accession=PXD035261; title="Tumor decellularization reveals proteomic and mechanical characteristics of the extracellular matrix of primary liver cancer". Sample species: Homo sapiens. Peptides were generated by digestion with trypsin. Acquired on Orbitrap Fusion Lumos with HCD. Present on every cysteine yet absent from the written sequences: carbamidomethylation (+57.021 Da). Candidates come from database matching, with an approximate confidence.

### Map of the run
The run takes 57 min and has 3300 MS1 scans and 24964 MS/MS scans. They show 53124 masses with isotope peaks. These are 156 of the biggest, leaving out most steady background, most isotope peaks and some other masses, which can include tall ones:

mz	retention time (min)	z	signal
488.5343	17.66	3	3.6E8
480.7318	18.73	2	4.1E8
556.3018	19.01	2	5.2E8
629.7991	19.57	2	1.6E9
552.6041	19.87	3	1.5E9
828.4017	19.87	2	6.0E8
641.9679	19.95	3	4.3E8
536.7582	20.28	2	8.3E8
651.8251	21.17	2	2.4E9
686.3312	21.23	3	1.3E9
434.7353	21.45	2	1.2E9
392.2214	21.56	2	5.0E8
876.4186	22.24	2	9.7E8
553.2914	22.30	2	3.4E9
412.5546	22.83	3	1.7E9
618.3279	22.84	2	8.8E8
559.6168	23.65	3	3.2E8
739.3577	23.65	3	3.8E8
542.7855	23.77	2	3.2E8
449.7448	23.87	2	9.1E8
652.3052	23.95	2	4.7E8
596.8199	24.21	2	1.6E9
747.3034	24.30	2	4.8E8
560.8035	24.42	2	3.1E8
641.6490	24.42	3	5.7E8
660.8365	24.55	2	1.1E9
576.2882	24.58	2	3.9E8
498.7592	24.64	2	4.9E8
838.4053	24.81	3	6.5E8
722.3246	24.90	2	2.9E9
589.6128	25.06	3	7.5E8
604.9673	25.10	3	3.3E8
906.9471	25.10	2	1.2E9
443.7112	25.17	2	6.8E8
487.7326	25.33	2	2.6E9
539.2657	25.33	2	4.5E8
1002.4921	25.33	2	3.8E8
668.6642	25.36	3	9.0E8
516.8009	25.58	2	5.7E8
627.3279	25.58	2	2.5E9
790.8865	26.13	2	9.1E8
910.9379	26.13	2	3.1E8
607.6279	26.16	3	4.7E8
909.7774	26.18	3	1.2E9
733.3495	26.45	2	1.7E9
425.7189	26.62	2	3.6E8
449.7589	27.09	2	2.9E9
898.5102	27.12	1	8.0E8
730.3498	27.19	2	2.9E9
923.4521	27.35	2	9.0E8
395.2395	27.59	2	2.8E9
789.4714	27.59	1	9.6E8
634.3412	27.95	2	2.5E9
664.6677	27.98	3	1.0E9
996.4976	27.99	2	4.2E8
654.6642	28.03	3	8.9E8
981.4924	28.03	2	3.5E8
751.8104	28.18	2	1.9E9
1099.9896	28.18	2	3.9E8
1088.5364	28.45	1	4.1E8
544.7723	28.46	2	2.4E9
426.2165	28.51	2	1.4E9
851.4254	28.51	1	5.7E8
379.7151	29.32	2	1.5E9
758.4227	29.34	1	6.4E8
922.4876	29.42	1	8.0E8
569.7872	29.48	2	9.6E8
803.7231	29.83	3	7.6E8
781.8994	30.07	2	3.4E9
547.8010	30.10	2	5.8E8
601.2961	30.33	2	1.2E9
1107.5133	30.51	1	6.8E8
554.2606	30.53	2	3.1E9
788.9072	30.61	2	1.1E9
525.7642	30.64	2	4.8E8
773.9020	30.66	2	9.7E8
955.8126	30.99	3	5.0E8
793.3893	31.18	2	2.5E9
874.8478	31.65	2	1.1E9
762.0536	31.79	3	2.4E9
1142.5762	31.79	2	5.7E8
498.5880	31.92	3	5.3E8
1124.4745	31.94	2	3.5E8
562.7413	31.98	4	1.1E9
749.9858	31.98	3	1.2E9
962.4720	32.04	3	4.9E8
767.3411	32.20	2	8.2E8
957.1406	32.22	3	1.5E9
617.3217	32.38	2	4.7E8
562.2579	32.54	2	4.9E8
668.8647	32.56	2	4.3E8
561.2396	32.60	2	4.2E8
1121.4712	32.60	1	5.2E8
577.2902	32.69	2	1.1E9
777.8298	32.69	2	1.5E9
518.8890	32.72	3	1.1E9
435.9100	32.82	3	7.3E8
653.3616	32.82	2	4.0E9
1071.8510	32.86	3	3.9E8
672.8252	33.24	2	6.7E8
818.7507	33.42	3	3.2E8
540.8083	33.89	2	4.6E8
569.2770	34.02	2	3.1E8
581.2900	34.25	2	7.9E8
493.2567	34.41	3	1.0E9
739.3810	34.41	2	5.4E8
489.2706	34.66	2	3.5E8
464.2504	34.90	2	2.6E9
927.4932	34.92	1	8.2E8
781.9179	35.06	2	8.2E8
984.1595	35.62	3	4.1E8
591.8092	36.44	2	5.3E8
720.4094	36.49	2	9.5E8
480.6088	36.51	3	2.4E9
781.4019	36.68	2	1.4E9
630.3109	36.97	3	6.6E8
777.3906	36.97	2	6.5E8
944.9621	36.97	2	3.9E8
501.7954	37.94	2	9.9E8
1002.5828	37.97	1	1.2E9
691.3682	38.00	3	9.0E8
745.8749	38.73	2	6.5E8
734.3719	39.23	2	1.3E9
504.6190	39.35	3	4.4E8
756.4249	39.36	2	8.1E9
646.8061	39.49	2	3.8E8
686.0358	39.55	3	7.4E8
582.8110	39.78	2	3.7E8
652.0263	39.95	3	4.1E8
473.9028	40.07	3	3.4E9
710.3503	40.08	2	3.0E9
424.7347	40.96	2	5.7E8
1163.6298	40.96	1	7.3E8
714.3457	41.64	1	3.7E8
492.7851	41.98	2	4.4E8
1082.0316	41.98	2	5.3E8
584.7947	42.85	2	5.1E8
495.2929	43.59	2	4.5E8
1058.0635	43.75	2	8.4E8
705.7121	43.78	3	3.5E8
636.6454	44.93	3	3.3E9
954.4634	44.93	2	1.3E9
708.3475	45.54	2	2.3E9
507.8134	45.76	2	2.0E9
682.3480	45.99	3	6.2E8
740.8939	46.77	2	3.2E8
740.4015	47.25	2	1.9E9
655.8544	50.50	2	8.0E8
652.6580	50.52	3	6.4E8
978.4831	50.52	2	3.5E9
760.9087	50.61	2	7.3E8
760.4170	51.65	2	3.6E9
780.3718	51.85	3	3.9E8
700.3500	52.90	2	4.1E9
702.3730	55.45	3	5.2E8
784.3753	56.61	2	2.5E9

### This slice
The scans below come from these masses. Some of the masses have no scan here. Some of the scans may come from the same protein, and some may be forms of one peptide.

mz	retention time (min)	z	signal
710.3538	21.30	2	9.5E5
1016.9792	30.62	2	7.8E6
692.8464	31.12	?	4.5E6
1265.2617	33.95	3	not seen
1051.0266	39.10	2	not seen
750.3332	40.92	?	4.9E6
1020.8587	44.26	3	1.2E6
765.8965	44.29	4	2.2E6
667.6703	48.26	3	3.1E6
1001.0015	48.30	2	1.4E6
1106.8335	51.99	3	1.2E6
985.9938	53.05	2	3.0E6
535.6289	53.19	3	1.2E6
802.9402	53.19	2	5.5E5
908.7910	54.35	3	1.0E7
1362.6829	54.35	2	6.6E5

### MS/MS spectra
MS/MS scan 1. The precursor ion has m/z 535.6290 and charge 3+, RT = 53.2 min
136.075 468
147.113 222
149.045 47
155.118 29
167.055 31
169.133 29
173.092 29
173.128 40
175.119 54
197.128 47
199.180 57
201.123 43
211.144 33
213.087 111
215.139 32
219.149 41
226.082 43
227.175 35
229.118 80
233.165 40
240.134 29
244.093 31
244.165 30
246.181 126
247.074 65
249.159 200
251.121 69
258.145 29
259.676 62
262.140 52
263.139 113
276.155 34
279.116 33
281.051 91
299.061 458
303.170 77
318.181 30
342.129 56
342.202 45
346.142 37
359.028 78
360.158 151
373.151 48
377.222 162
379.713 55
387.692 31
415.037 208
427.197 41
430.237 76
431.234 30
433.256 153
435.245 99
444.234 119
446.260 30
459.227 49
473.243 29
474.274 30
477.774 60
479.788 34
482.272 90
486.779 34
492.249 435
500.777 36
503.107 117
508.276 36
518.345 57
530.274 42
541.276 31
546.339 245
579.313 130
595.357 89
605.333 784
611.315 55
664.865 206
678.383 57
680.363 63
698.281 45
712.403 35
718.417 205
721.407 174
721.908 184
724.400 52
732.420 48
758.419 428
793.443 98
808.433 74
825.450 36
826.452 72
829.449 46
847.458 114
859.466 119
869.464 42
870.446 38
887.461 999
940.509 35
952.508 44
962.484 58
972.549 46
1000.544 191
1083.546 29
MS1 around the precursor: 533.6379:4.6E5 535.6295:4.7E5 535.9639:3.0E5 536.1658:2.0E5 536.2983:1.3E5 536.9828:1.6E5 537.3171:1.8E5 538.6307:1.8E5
Candidates, best first:
- YLRIPDEIIDMVK, probability 99%
Source protein: U6 snRNA-associated Sm-like protein LSm4 (LSM4, Q9Y4Z0)
Peak assignments: y1 = 147.113; y2 = 246.181; y3 = 377.222; y4 = 492.249; y5 = 605.333; y5(2+) = 303.170; y6 = 718.417; y7 = 847.458; y8 = 962.484; y9(2+) = 530.274; y11(2+) = 664.865; y12(2+) = 721.407; b3 = 433.256; b4 = 546.339; b6 = 758.419; b6(2+) = 379.713; b7 = 887.461; b7(2+) = 444.234; b8 = 1000.544; b8(2+) = 500.777; y7-H2O = 829.449; y12-H2O(2+) = 712.403; a2 = 249.159; a4 = 518.345; a7 = 859.466; a8 = 972.549; II-CO internal = 199.180; ID-CO internal = 201.123; IP internal = 211.144; PD internal = 213.087; II internal = 227.175; ID internal = 229.118; DM internal = 247.074; PDE internal = 342.129; IID internal = 342.202; DMV internal = 346.142; IDM internal = 360.158; IDMV internal = 459.227; IIDM internal = 473.243; RIPD internal = 482.272; imm. Y = 136.075; y12(2+) isotope = 721.908

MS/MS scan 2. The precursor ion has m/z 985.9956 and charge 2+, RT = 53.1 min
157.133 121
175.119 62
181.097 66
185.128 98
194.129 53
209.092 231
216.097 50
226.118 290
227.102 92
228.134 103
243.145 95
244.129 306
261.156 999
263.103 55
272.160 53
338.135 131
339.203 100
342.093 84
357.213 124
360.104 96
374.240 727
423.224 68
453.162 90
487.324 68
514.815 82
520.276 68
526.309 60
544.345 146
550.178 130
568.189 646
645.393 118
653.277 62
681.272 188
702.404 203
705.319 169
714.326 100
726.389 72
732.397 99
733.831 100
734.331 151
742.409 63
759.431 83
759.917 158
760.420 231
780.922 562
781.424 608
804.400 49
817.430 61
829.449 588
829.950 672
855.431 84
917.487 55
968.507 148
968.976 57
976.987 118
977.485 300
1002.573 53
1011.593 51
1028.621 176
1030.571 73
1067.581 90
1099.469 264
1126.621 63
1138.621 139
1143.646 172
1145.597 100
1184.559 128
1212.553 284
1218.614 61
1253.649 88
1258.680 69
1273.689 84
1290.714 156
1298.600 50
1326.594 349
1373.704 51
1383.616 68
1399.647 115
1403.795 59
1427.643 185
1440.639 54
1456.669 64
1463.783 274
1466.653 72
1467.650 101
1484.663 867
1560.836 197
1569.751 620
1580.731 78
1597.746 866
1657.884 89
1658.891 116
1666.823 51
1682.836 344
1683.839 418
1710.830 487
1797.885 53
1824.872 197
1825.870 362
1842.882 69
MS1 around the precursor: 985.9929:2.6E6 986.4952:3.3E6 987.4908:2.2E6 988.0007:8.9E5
Candidates, best first:
- (pyro)-QPEDDLFDRLNTGILNK, probability 99%
Source protein: DNA topoisomerase 1 (TOP1, P11387)
Peak assignments: y2 = 261.156; y3 = 374.240; y4 = 487.324; y5 = 544.345; y6 = 645.393; y7 = 759.431; y9 = 1028.621; y9(2+) = 514.815; y10 = 1143.646; y11 = 1290.714; y12 = 1403.795; y12(2+) = 702.404; y13(2+) = 759.917; y14(2+) = 817.430; b2 = 209.092; b3 = 338.135; b4 = 453.162; b5 = 568.189; b6 = 681.272; b9 = 1099.469; b10 = 1212.553; b11 = 1326.594; b12 = 1427.643; b12(2+) = 714.326; b13 = 1484.663; b14 = 1597.746; b15 = 1710.830; b16 = 1824.872; y2-H2O = 243.145; y2-NH3 = 244.129; y3-NH3 = 357.213; y7-NH3 = 742.409; y9-NH3 = 1011.593; y10-NH3 = 1126.621; y11-NH3 = 1273.689; b5-H2O = 550.178; b12-H2O(2+) = 705.319; b13-H2O = 1466.653; b13-NH3 = 1467.650; b13-H2O(2+) = 733.831; b14-NH3 = 1580.731; a2 = 181.097; a6 = 653.277; a10 = 1184.559; a11 = 1298.600; a12 = 1399.647; a13 = 1456.669; a14 = 1569.751; a15 = 1682.836; precursor-H2O(2+) = 976.987; precursor-NH3(2+) = 977.485; NT internal = 216.097; PE internal = 227.102; LN internal = 228.134; FD internal = 263.103; TGI internal = 272.160; EDD-H2O internal = 342.093; EDD internal = 360.104; b13-H2O(2+) isotope = 734.331; y13(2+) isotope = 760.420; a15 isotope = 1683.839; b16 isotope = 1825.870

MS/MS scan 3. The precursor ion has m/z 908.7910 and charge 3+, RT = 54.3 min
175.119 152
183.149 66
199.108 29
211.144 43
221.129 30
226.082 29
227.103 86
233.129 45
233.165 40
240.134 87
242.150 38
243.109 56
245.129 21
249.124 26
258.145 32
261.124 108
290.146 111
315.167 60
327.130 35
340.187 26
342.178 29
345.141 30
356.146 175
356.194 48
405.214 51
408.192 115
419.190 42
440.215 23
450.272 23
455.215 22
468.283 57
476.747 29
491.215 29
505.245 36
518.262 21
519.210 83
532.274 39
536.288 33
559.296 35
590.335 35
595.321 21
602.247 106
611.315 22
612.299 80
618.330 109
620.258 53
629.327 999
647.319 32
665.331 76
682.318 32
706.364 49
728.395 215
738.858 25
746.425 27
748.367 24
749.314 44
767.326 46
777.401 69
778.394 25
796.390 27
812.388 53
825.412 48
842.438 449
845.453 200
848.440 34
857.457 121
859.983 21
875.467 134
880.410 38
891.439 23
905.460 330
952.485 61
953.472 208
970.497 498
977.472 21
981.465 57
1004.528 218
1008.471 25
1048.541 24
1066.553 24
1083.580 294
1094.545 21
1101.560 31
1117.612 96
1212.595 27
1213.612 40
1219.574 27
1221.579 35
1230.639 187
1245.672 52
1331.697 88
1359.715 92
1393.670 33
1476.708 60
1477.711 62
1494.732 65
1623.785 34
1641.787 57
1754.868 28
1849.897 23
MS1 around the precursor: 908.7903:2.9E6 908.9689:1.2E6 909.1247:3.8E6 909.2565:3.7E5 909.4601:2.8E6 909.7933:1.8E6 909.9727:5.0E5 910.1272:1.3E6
Candidates, best first:
- EKPYFPIPEEYTFIQNVPLEDR, probability 99%
Source protein: Heterogeneous nuclear ribonucleoprotein U (HNRNPU, Q00839)
Peak assignments: y1 = 175.119; y2 = 290.146; y3 = 419.190; y4 = 532.274; y5 = 629.327; y5(2+) = 315.167; y6 = 728.395; y7 = 842.438; y8 = 970.497; y9 = 1083.580; y10 = 1230.639; y11 = 1331.697; y15 = 1849.897; b2 = 258.145; b4 = 518.262; b5 = 665.331; b7 = 875.467; b9 = 1101.560; b11 = 1393.670; b13 = 1641.787; b14 = 1754.868; y5-H2O = 611.315; y5-NH3 = 612.299; y7-NH3 = 825.412; y8-H2O = 952.485; y8-NH3 = 953.472; y8-H2O(2+) = 476.747; y9-NH3 = 1066.553; y10-NH3 = 1213.612; b2-H2O = 240.134; b5-H2O = 647.319; b7-H2O = 857.457; b10-H2O = 1212.595; b12-H2O = 1476.708; b12-H2O(2+) = 738.858; PI-CO internal = 183.149; PE-CO internal = 199.108; PI internal = 211.144; TF-CO internal = 221.129; PE internal = 227.103; PY-CO internal = 233.129; IQ internal = 242.150; QN internal = 243.109; FP internal = 245.129; TF internal = 249.124; PY internal = 261.124; IPE internal = 340.187; QNV internal = 342.178; PEE internal = 356.146; IQN internal = 356.194; PYF internal = 408.192; PLED internal = 455.215; PYFP internal = 505.245; PEEY internal = 519.210; KPYF internal = 536.288; PYFPI internal = 618.330; PEEYT internal = 620.258; PEEYTF internal = 767.326; b12-H2O isotope = 1477.711

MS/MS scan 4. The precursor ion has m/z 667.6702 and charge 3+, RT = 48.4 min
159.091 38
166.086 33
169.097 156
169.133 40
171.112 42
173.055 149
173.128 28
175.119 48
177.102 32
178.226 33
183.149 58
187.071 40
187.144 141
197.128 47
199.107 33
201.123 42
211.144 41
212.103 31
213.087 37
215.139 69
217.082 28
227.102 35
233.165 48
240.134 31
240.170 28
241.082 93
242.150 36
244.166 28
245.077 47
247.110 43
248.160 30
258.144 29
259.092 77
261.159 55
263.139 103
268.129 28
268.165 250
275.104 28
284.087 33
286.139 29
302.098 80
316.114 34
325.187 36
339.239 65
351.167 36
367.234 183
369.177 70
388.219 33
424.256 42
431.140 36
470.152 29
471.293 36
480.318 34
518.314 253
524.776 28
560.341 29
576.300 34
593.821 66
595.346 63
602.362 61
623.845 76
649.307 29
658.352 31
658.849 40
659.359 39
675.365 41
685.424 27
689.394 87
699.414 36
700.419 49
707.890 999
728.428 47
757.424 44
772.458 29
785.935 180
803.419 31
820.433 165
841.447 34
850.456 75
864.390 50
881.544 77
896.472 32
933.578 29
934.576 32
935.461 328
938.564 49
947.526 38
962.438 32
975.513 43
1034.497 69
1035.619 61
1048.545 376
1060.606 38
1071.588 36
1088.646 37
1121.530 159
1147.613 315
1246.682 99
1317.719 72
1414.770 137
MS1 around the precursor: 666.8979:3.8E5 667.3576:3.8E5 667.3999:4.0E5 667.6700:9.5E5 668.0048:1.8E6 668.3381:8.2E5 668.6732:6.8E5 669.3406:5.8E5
Candidates, best first:
- GDEEGVPAVVIDMSGLREK, probability 99%
Source protein: Plastin-2 (LCP1, P13796)
Peak assignments: y5 = 602.362; y6 = 689.394; y7 = 820.433; y8 = 935.461; y9 = 1048.545; y9(2+) = 524.776; y10 = 1147.613; y11 = 1246.682; y11(2+) = 623.845; y12 = 1317.719; y12(2+) = 659.359; y13 = 1414.770; y13(2+) = 707.890; y14(2+) = 757.424; y15(2+) = 785.935; y16(2+) = 850.456; b2 = 173.055; b3 = 302.098; b4 = 431.140; y2-H2O = 258.144; y16-H2O(2+) = 841.447; b3-H2O = 284.087; b5-H2O = 470.152; PA internal = 169.097; VP-CO internal = 169.133; AV internal = 171.112; EG internal = 187.071; VP internal = 197.128; DE-CO internal = 217.082; EE-H2O internal = 241.082; DE internal = 245.077; EE internal = 259.092; EGV-H2O internal = 268.129; VPA internal = 268.165; EGV internal = 286.139; EEG internal = 316.114; GVPA internal = 325.187; VPAV internal = 367.234; PAVVI internal = 480.318; PAVVID internal = 595.346
Likely interfering peptide: IPEISIQDMTAQVTSPSGK, charge 3, m/z 668.01; its peaks: b2 = 211.144; y4 = 388.219; y6 = 576.300; y7 = 675.365; b8 = 896.472; y10 = 975.513

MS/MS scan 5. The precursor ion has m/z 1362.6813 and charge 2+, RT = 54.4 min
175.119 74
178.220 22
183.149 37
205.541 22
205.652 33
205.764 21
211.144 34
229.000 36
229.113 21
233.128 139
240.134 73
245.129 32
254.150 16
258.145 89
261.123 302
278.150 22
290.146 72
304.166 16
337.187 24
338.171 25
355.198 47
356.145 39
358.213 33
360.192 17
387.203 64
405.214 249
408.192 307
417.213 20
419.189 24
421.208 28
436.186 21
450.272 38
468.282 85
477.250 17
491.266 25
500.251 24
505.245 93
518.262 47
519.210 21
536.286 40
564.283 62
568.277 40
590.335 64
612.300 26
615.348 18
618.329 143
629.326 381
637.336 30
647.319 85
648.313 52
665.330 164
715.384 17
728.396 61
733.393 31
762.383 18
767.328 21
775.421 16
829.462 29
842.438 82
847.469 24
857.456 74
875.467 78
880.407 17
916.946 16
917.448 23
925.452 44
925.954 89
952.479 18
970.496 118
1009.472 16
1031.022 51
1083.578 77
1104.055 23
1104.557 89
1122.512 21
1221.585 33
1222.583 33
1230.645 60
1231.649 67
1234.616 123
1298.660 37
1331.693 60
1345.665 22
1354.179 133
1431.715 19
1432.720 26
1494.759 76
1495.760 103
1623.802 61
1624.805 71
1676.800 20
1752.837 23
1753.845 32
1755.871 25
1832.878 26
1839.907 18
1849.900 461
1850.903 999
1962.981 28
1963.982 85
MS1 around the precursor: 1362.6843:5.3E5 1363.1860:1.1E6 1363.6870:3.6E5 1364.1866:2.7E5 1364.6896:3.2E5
Same neutral mass as scan 3, at another charge and at about the same time. Shared peaks include that scan's y5, y6, y7, y8, y9, y10, y11 and y15.
Candidates, best first:
- EKPYFPIPEEYTFIQNVPLEDR, probability 99%
Source protein: Heterogeneous nuclear ribonucleoprotein U (HNRNPU, Q00839)
Peak assignments: y1 = 175.119; y2 = 290.146; y3 = 419.189; y5 = 629.326; y6 = 728.396; y7 = 842.438; y8 = 970.496; y9 = 1083.578; y10 = 1230.645; y11 = 1331.693; y12 = 1494.759; y13 = 1623.802; y14 = 1752.837; y15 = 1849.900; y15(2+) = 925.452; y16 = 1962.981; y18(2+) = 1104.055; b2 = 258.145; b3 = 355.198; b4 = 518.262; b5 = 665.330; b6 = 762.383; b7 = 875.467; y5-NH3 = 612.300; y8-H2O = 952.479; y15-NH3 = 1832.878; y15-NH3(2+) = 916.946; b2-H2O = 240.134; b3-H2O = 337.187; b3-NH3 = 338.171; b4-H2O = 500.251; b5-H2O = 647.319; b7-H2O = 857.456; a5 = 637.336; a7 = 847.469; precursor-NH3(2+) = 1354.179; PEE internal = 356.145; FPI internal = 358.213; PYF internal = 408.192; PYFP internal = 505.245; PEEY internal = 519.210; KPYF internal = 536.286; PYFPI internal = 618.329; PYFPIP internal = 715.384; PEEYTF internal = 767.328; y15-NH3(2+) isotope = 917.448; y15(2+) isotope = 925.954; y10 isotope = 1231.649; y12 isotope = 1495.760; y13 isotope = 1624.805; y14 isotope = 1753.845; y15 isotope = 1850.903

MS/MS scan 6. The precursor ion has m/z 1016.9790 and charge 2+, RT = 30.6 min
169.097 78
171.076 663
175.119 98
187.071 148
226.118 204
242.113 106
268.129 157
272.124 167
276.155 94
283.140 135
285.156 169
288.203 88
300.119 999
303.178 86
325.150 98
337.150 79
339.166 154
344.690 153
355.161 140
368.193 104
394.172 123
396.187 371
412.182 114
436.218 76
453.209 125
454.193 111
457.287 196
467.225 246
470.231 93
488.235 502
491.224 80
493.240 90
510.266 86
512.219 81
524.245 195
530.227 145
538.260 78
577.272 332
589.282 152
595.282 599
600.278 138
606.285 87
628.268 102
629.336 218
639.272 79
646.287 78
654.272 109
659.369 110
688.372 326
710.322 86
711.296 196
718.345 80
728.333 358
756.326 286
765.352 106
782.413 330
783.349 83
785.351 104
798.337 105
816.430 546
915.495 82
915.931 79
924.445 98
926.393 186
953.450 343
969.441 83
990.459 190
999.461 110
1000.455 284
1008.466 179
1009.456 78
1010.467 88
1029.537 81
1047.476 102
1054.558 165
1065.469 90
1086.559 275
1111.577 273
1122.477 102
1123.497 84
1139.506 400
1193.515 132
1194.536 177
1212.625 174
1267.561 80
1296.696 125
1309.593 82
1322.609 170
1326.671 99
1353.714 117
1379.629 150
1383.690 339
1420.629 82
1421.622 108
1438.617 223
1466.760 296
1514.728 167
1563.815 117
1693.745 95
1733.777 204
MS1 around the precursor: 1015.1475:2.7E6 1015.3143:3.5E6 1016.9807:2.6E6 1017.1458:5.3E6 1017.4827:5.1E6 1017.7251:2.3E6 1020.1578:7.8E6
Candidates, best first:
- GEQGFMGNTGPTGAVGDRGPK, probability 90%
Source protein: Collagen alpha-2(IV) chain (COL4A2, P08572)
Peak assignments: y4 = 457.287; y6 = 629.336; y11 = 1054.558; y12 = 1111.577; y13 = 1212.625; y14 = 1326.671; y15 = 1383.690; y16 = 1514.728; b2 = 187.071; y8-NH3 = 782.413; precursor-NH3(2+) = 1008.466

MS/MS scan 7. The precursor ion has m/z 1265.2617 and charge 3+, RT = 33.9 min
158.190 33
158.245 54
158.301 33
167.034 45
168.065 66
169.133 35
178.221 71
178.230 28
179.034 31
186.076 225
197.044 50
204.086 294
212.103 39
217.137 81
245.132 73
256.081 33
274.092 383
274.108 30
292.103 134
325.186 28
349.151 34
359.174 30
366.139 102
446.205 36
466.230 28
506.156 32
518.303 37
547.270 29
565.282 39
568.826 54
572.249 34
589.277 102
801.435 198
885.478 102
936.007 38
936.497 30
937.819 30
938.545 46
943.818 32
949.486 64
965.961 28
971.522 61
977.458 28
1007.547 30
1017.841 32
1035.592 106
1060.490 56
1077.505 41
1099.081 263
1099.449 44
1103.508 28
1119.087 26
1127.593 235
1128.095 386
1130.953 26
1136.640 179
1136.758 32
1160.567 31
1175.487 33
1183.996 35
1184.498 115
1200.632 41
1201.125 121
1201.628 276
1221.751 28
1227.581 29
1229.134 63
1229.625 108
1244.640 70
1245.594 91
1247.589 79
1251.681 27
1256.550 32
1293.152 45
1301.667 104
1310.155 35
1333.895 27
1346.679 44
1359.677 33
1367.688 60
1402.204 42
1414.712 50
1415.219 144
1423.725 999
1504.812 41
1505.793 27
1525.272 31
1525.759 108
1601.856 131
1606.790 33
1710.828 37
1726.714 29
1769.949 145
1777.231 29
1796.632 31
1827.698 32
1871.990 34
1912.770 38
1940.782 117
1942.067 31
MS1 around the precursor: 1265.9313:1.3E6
Candidates, best first:
- IMNSFGPSAATPAPPGVDTPPPSRPEKK with O-linked sugar of composition HexNAc1Hex1NeuAc2 (+947.323 Da) (unlocalised), probability 90%
Source protein: Collagen alpha-3(VI) chain (COL6A3, P12111)
Peak assignments: y8 = 938.545; y9 = 1035.592; y9(2+) = 518.303; y10 = 1136.640; y10(2+) = 568.826; y11 = 1251.681; y14 = 1504.812; y15 = 1601.856; y15(2+) = 801.435; y17 = 1769.949; y17(2+) = 885.478; y18(2+) = 936.007; y19 = 1942.067; y19(2+) = 971.522; y22(2+) = 1099.081; y23(2+) = 1127.593; y24(2+) = 1201.125; y25(2+) = 1244.640; y26(2+) = 1301.667; b2 = 245.132; b3 = 359.174; b4 = 446.205; b11 = 1077.505; b13 = 1245.594; b18 = 1710.828; y23-NH3(2+) = 1119.087; y26-NH3(2+) = 1293.152; b11-NH3 = 1060.490; b13-H2O = 1227.581; a2 = 217.137; oxonium HexNAc-2H2O = 168.065; oxonium HexNAc-H2O = 186.076; oxonium HexNAc = 204.086; oxonium NeuAc-H2O = 274.092; oxonium NeuAc = 292.103; oxonium HexHexNAc = 366.139; Y0(3+) = 949.486; Y0(2+) = 1423.725; Y1(2+) = 1525.272; NSF internal = 349.151; PPGVD internal = 466.230; y23(2+) isotope = 1128.095; y24(2+) isotope = 1201.628

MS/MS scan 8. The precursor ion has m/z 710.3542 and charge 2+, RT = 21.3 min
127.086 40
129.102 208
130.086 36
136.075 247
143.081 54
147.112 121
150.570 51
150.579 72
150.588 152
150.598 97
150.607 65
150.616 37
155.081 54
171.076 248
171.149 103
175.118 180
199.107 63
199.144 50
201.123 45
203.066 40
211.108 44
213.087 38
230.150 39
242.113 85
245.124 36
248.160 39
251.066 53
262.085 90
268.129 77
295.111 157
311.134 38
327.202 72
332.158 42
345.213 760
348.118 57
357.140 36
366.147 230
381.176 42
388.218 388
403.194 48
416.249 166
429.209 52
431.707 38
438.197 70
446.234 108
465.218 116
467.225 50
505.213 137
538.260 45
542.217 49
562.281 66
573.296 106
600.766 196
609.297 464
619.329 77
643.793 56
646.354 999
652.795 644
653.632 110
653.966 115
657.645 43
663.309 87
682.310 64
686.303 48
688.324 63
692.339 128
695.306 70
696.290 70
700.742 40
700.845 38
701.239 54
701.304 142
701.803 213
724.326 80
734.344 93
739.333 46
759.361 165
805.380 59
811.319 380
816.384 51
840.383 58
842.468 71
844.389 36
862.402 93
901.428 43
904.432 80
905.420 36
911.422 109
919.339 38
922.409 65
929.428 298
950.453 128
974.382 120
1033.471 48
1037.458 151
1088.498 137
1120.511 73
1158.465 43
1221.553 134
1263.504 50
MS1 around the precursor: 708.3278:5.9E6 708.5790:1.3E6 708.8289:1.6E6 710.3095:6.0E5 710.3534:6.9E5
Candidates, best first:
- VVTSEDQVQEGTK, probability 85%
Source protein: Cytoskeleton-associated protein 2 (CKAP2, Q8WWK9)
Peak assignments: y1 = 147.112; y2 = 248.160; y5 = 562.281; y8 = 904.432; y9 = 1033.471; y10 = 1120.511; y11 = 1221.553; b2 = 199.144; y1-H2O = 129.102; y1-NH3 = 130.086; y2-H2O = 230.150; a2 = 171.149

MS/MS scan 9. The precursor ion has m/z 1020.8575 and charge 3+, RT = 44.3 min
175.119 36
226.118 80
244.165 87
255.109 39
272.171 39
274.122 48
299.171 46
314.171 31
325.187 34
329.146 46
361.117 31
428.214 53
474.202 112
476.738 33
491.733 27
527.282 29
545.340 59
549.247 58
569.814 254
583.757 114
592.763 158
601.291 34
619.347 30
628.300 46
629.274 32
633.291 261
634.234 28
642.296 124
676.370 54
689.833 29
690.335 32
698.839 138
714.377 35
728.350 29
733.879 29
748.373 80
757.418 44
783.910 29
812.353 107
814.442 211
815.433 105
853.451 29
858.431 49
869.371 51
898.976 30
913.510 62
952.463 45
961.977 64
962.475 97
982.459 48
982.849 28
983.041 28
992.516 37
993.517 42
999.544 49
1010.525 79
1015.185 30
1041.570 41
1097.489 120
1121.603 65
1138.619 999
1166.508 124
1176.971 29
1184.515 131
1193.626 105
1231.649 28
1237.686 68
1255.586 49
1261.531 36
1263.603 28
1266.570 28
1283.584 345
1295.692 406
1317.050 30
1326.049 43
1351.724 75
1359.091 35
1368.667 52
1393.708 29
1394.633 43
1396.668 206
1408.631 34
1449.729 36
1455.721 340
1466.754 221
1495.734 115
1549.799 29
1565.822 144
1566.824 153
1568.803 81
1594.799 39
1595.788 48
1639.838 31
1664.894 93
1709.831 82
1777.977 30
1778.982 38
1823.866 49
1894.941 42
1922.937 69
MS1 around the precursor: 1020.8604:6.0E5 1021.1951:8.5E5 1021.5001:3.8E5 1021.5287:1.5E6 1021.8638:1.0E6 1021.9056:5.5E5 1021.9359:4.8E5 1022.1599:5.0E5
Candidates, best first:
- DRPQEADGIDSVIVVDNVPQVGPDRLEK, probability 99%
Source protein: Eukaryotic translation initiation factor 3 subunit B (EIF3B, P55884)
Peak assignments: y4 = 545.340; y6 = 757.418; y7 = 814.442; y8 = 913.510; y9 = 1041.570; y10 = 1138.619; y10(2+) = 569.814; y11 = 1237.686; y11(2+) = 619.347; y12 = 1351.724; y12(2+) = 676.370; y13 = 1466.754; y13(2+) = 733.879; y14 = 1565.822; y15 = 1664.894; y16 = 1777.977; b7 = 812.353; b8 = 869.371; b9 = 982.459; b9(2+) = 491.733; b10 = 1097.489; b10(2+) = 549.247; b11 = 1184.515; b11(2+) = 592.763; b12 = 1283.584; b12(2+) = 642.296; b13 = 1396.668; b13(2+) = 698.839; b14 = 1495.734; b14(2+) = 748.373; b15 = 1594.799; b16 = 1709.831; b17 = 1823.866; b18 = 1922.937; b18(2+) = 961.977; y10-NH3 = 1121.603; y13-NH3 = 1449.729; b2-NH3 = 255.109; b11-H2O = 1166.508; b11-H2O(2+) = 583.757; b12-NH3 = 1266.570; b12-H2O(2+) = 633.291; b13-H2O(2+) = 689.833; a12 = 1255.586; a13 = 1368.667; a18 = 1894.941; precursor-NH3(3+) = 1015.185; PQ internal = 226.118; VVD internal = 314.171; VPQ internal = 325.187; QEA internal = 329.146; VVDN internal = 428.214; b13-H2O(2+) isotope = 690.335; b18(2+) isotope = 962.475; y14 isotope = 1566.824; y16 isotope = 1778.982

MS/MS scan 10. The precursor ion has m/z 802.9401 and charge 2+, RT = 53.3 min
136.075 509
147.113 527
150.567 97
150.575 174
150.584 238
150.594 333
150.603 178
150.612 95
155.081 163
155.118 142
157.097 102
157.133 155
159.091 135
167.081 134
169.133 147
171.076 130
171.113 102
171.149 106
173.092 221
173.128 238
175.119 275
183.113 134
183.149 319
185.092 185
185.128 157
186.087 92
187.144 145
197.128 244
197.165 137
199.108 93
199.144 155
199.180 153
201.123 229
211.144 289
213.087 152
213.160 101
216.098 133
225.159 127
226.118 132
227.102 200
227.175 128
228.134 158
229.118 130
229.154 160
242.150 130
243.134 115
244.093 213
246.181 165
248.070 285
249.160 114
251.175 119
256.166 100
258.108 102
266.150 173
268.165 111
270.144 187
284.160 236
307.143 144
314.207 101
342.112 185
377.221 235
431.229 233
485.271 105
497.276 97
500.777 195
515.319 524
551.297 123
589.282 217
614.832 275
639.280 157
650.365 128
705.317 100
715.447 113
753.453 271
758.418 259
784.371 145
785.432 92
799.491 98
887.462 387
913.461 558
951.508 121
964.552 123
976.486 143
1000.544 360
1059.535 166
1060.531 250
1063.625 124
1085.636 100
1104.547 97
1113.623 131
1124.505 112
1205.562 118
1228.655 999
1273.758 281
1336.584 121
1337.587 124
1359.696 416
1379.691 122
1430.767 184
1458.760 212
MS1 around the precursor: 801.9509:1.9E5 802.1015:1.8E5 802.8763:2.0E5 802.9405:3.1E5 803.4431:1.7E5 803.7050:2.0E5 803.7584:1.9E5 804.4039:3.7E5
The same neutral mass as scan 1, in a different charge state and at about the same time. Recurring here: scan 1's b6, b7, b8, b8(2+), y1, y2 and y3.
Candidates, best first:
- YLRIPDEIIDMVK, probability 99%
Source protein: U6 snRNA-associated Sm-like protein LSm4 (LSM4, Q9Y4Z0)
Peak assignments: y1 = 147.113; y2 = 246.181; y3 = 377.221; y9 = 1059.535; b6 = 758.418; b7 = 887.462; b8 = 1000.544; b8(2+) = 500.777; b9 = 1113.623; b10 = 1228.655; b10(2+) = 614.832; b11 = 1359.696; b12 = 1458.760; y2-NH3 = 229.154; a2 = 249.160; a9 = 1085.636; a12 = 1430.767; imm. Y = 136.075

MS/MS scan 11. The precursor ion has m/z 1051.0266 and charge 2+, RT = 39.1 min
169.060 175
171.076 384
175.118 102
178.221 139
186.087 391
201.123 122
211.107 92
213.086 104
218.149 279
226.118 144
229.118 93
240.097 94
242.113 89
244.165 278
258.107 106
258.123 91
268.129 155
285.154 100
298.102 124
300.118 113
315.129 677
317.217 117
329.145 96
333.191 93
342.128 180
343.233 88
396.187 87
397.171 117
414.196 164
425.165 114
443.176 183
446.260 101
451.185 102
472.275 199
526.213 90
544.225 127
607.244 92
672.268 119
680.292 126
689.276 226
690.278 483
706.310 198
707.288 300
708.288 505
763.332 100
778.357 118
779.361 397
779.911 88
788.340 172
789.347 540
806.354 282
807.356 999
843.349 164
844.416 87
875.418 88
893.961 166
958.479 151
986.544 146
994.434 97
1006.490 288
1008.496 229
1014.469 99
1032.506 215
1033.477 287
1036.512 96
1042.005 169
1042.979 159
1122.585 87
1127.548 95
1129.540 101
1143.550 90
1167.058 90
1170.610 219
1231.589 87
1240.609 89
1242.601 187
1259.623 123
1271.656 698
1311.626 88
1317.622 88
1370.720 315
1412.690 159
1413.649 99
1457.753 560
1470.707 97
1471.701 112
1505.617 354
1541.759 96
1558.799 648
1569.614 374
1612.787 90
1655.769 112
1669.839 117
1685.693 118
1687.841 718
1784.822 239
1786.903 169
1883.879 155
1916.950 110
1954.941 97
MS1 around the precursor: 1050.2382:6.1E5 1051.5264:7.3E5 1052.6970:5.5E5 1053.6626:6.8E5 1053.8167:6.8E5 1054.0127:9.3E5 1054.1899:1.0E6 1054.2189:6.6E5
Candidates, best first:
- GQEVETSVTYYRLEEVAK, probability 99%
Source protein: Cytochrome b5 type B (CYB5B, O43169)
Peak assignments: y2 = 218.149; y3 = 317.217; y4 = 446.260; y9 = 1170.610; y10 = 1271.656; y11 = 1370.720; y12 = 1457.753; y13 = 1558.799; y13(2+) = 779.911; y14 = 1687.841; y14(2+) = 844.416; y15 = 1786.903; y15(2+) = 893.961; y16(2+) = 958.479; b2 = 186.087; b3 = 315.129; b4 = 414.196; b12 = 1413.649; b14 = 1655.769; b15 = 1784.822; b16 = 1883.879; b17 = 1954.941; y2-NH3 = 201.123; y13-NH3 = 1541.759; y14-H2O = 1669.839; b2-NH3 = 169.060; b3-NH3 = 298.102; b4-H2O = 396.187; b4-NH3 = 397.171; b5-NH3 = 526.213; precursor-H2O(2+) = 1042.005

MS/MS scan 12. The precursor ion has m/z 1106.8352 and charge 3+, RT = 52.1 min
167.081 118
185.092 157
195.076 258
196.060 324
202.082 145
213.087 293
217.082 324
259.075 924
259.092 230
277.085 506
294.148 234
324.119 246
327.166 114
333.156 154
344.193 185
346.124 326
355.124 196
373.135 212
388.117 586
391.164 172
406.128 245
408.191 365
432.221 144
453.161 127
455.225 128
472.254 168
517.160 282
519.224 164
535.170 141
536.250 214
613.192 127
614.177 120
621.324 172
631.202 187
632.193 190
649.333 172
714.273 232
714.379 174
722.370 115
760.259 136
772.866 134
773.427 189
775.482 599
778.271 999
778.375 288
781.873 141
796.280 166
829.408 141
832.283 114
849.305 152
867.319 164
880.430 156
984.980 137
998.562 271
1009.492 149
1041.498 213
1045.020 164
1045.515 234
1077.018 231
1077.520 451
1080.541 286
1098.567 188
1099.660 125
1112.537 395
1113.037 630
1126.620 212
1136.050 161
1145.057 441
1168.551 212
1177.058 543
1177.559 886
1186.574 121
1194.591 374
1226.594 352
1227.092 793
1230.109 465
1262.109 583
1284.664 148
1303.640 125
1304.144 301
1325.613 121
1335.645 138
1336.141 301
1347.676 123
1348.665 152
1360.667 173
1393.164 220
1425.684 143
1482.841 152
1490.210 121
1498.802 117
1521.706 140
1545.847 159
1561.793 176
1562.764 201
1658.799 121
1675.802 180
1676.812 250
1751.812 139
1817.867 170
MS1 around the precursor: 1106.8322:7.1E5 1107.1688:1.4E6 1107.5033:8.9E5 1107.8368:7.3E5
Candidates, best first:
- EM(ox)EENFAVEAANYQDTIGRLQDEIQNM(ox)K, probability 99%
Source protein: Vimentin (VIM, P08670)
Peak assignments: y2 = 294.148; y3 = 408.191; y4 = 536.250; y5 = 649.333; y6 = 778.375; y11 = 1347.676; y13 = 1561.793; y14 = 1676.812; y17(2+) = 1041.498; y18(2+) = 1077.018; y19(2+) = 1112.537; y20(2+) = 1177.058; y21(2+) = 1226.594; y22(2+) = 1262.109; y23(2+) = 1335.645; y26(2+) = 1521.706; b2 = 277.085; b3 = 406.128; b4 = 535.170; b6 = 796.280; b7 = 867.319; y3-CH4SO = 344.193; y3-NH3 = 391.164; y4-CH4SO = 472.254; y4-NH3 = 519.224; y6-CH4SO = 714.379; y7-CH4SO = 829.408; y12-NH3(2+) = 722.370; y18-CH4SO(2+) = 1045.020; y19-CH4SO(2+) = 1080.541; y20-CH4SO(2+) = 1145.057; y20-NH3(2+) = 1168.551; y21-CH4SO(2+) = 1194.591; y22-CH4SO(2+) = 1230.109; y23-CH4SO(2+) = 1303.640; b2-CH4SO = 213.087; b2-H2O = 259.075; b3-H2O = 388.117; b4-H2O = 517.160; b5-H2O = 631.202; b6-H2O = 778.271; b7-H2O = 849.305; NFA internal = 333.156; EEN-H2O internal = 355.124; EEN internal = 373.135; NFAV internal = 432.221; y18-CH4SO(2+) isotope = 1045.515; y18(2+) isotope = 1077.520; y19(2+) isotope = 1113.037; y20(2+) isotope = 1177.559; y21(2+) isotope = 1227.092; y23-CH4SO(2+) isotope = 1304.144; y23(2+) isotope = 1336.141

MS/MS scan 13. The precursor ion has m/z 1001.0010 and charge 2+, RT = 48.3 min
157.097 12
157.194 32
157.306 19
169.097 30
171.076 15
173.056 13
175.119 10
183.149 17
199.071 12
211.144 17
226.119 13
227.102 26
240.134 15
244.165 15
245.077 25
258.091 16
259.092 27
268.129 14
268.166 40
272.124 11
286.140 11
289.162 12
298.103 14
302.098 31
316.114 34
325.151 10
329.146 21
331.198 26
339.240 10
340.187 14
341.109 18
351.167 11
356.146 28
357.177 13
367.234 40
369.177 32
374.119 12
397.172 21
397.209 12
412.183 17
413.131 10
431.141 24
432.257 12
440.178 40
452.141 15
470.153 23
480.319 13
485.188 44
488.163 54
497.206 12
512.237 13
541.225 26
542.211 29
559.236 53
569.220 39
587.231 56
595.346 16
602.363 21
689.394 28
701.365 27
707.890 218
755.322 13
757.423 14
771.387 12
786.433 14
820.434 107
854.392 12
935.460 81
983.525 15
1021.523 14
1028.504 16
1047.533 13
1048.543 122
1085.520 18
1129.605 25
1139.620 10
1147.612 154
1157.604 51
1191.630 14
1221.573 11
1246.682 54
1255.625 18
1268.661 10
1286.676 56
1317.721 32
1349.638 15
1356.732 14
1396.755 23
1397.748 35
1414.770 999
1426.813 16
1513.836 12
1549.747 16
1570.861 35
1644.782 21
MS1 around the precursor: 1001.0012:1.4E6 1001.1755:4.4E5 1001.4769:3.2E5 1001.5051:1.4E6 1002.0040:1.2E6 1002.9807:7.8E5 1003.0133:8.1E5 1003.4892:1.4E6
Same neutral mass as scan 4, in a different charge state and at about the same time. Shared peaks include scan 4's y8, y9, y10, y11, y12, y13, y13(2+) and y14(2+).
Candidates, best first:
- GDEEGVPAVVIDMSGLREK, probability 99%
Source protein: Plastin-2 (LCP1, P13796)
Peak assignments: y3 = 432.257; y5 = 602.363; y6 = 689.394; y7 = 820.434; y8 = 935.460; y9 = 1048.543; y10 = 1147.612; y11 = 1246.682; y12 = 1317.721; y13 = 1414.770; y13(2+) = 707.890; y14 = 1513.836; y14(2+) = 757.423; y15 = 1570.861; b2 = 173.056; b3 = 302.098; b4 = 431.141; b5 = 488.163; b6 = 587.231; b8 = 755.322; b9 = 854.392; y10-H2O = 1129.605; y13-H2O = 1396.755; y13-NH3 = 1397.748; b4-H2O = 413.131; b5-H2O = 470.153; b6-H2O = 569.220; a6 = 559.236; GV internal = 157.097; PA internal = 169.097; DE internal = 245.077; EE internal = 259.092; EGV-H2O internal = 268.129; VPA internal = 268.166; EGV internal = 286.140; EEG-H2O internal = 298.103; EEG internal = 316.114; VPAV internal = 367.234; DEE internal = 374.119; PAVVI internal = 480.319; PAVVID internal = 595.346
Likely interfering peptide: IPEISIQDMTAQVTSPSGK, charge 2, m/z 1001.51; its peaks: b2 = 211.144; b3 = 340.187; y12 = 1221.573; y13 = 1349.638; y15 = 1549.747

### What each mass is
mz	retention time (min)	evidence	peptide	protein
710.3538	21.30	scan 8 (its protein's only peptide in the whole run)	VVTSEDQVQEGTK	CKAP2 (rests on one peptide)
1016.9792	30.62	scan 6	GEQGFMGNTGPTGAVGDRGPK	COL4A2
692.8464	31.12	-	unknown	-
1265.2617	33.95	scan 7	IMNSFGPSAATPAPPGVDTPPPSRPEKK and O-linked sugar of composition HexNAc1Hex1NeuAc2 (+947.323 Da), position not fixed by the fragments	COL6A3
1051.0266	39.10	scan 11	GQEVETSVTYYRLEEVAK	CYB5B
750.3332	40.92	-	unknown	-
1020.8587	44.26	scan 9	DRPQEADGIDSVIVVDNVPQVGPDRLEK	EIF3B
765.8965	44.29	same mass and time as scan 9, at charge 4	DRPQEADGIDSVIVVDNVPQVGPDRLEK	EIF3B
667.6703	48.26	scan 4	GDEEGVPAVVIDMSGLREK	LCP1
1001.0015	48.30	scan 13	GDEEGVPAVVIDMSGLREK	LCP1
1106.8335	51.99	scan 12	EM(ox)EENFAVEAANYQDTIGRLQDEIQNM(ox)K	VIM
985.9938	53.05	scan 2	(pyro)-QPEDDLFDRLNTGILNK	TOP1
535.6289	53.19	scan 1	YLRIPDEIIDMVK	LSM4
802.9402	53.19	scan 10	YLRIPDEIIDMVK	LSM4
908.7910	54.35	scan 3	EKPYFPIPEEYTFIQNVPLEDR	HNRNPU
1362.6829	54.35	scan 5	EKPYFPIPEEYTFIQNVPLEDR	HNRNPU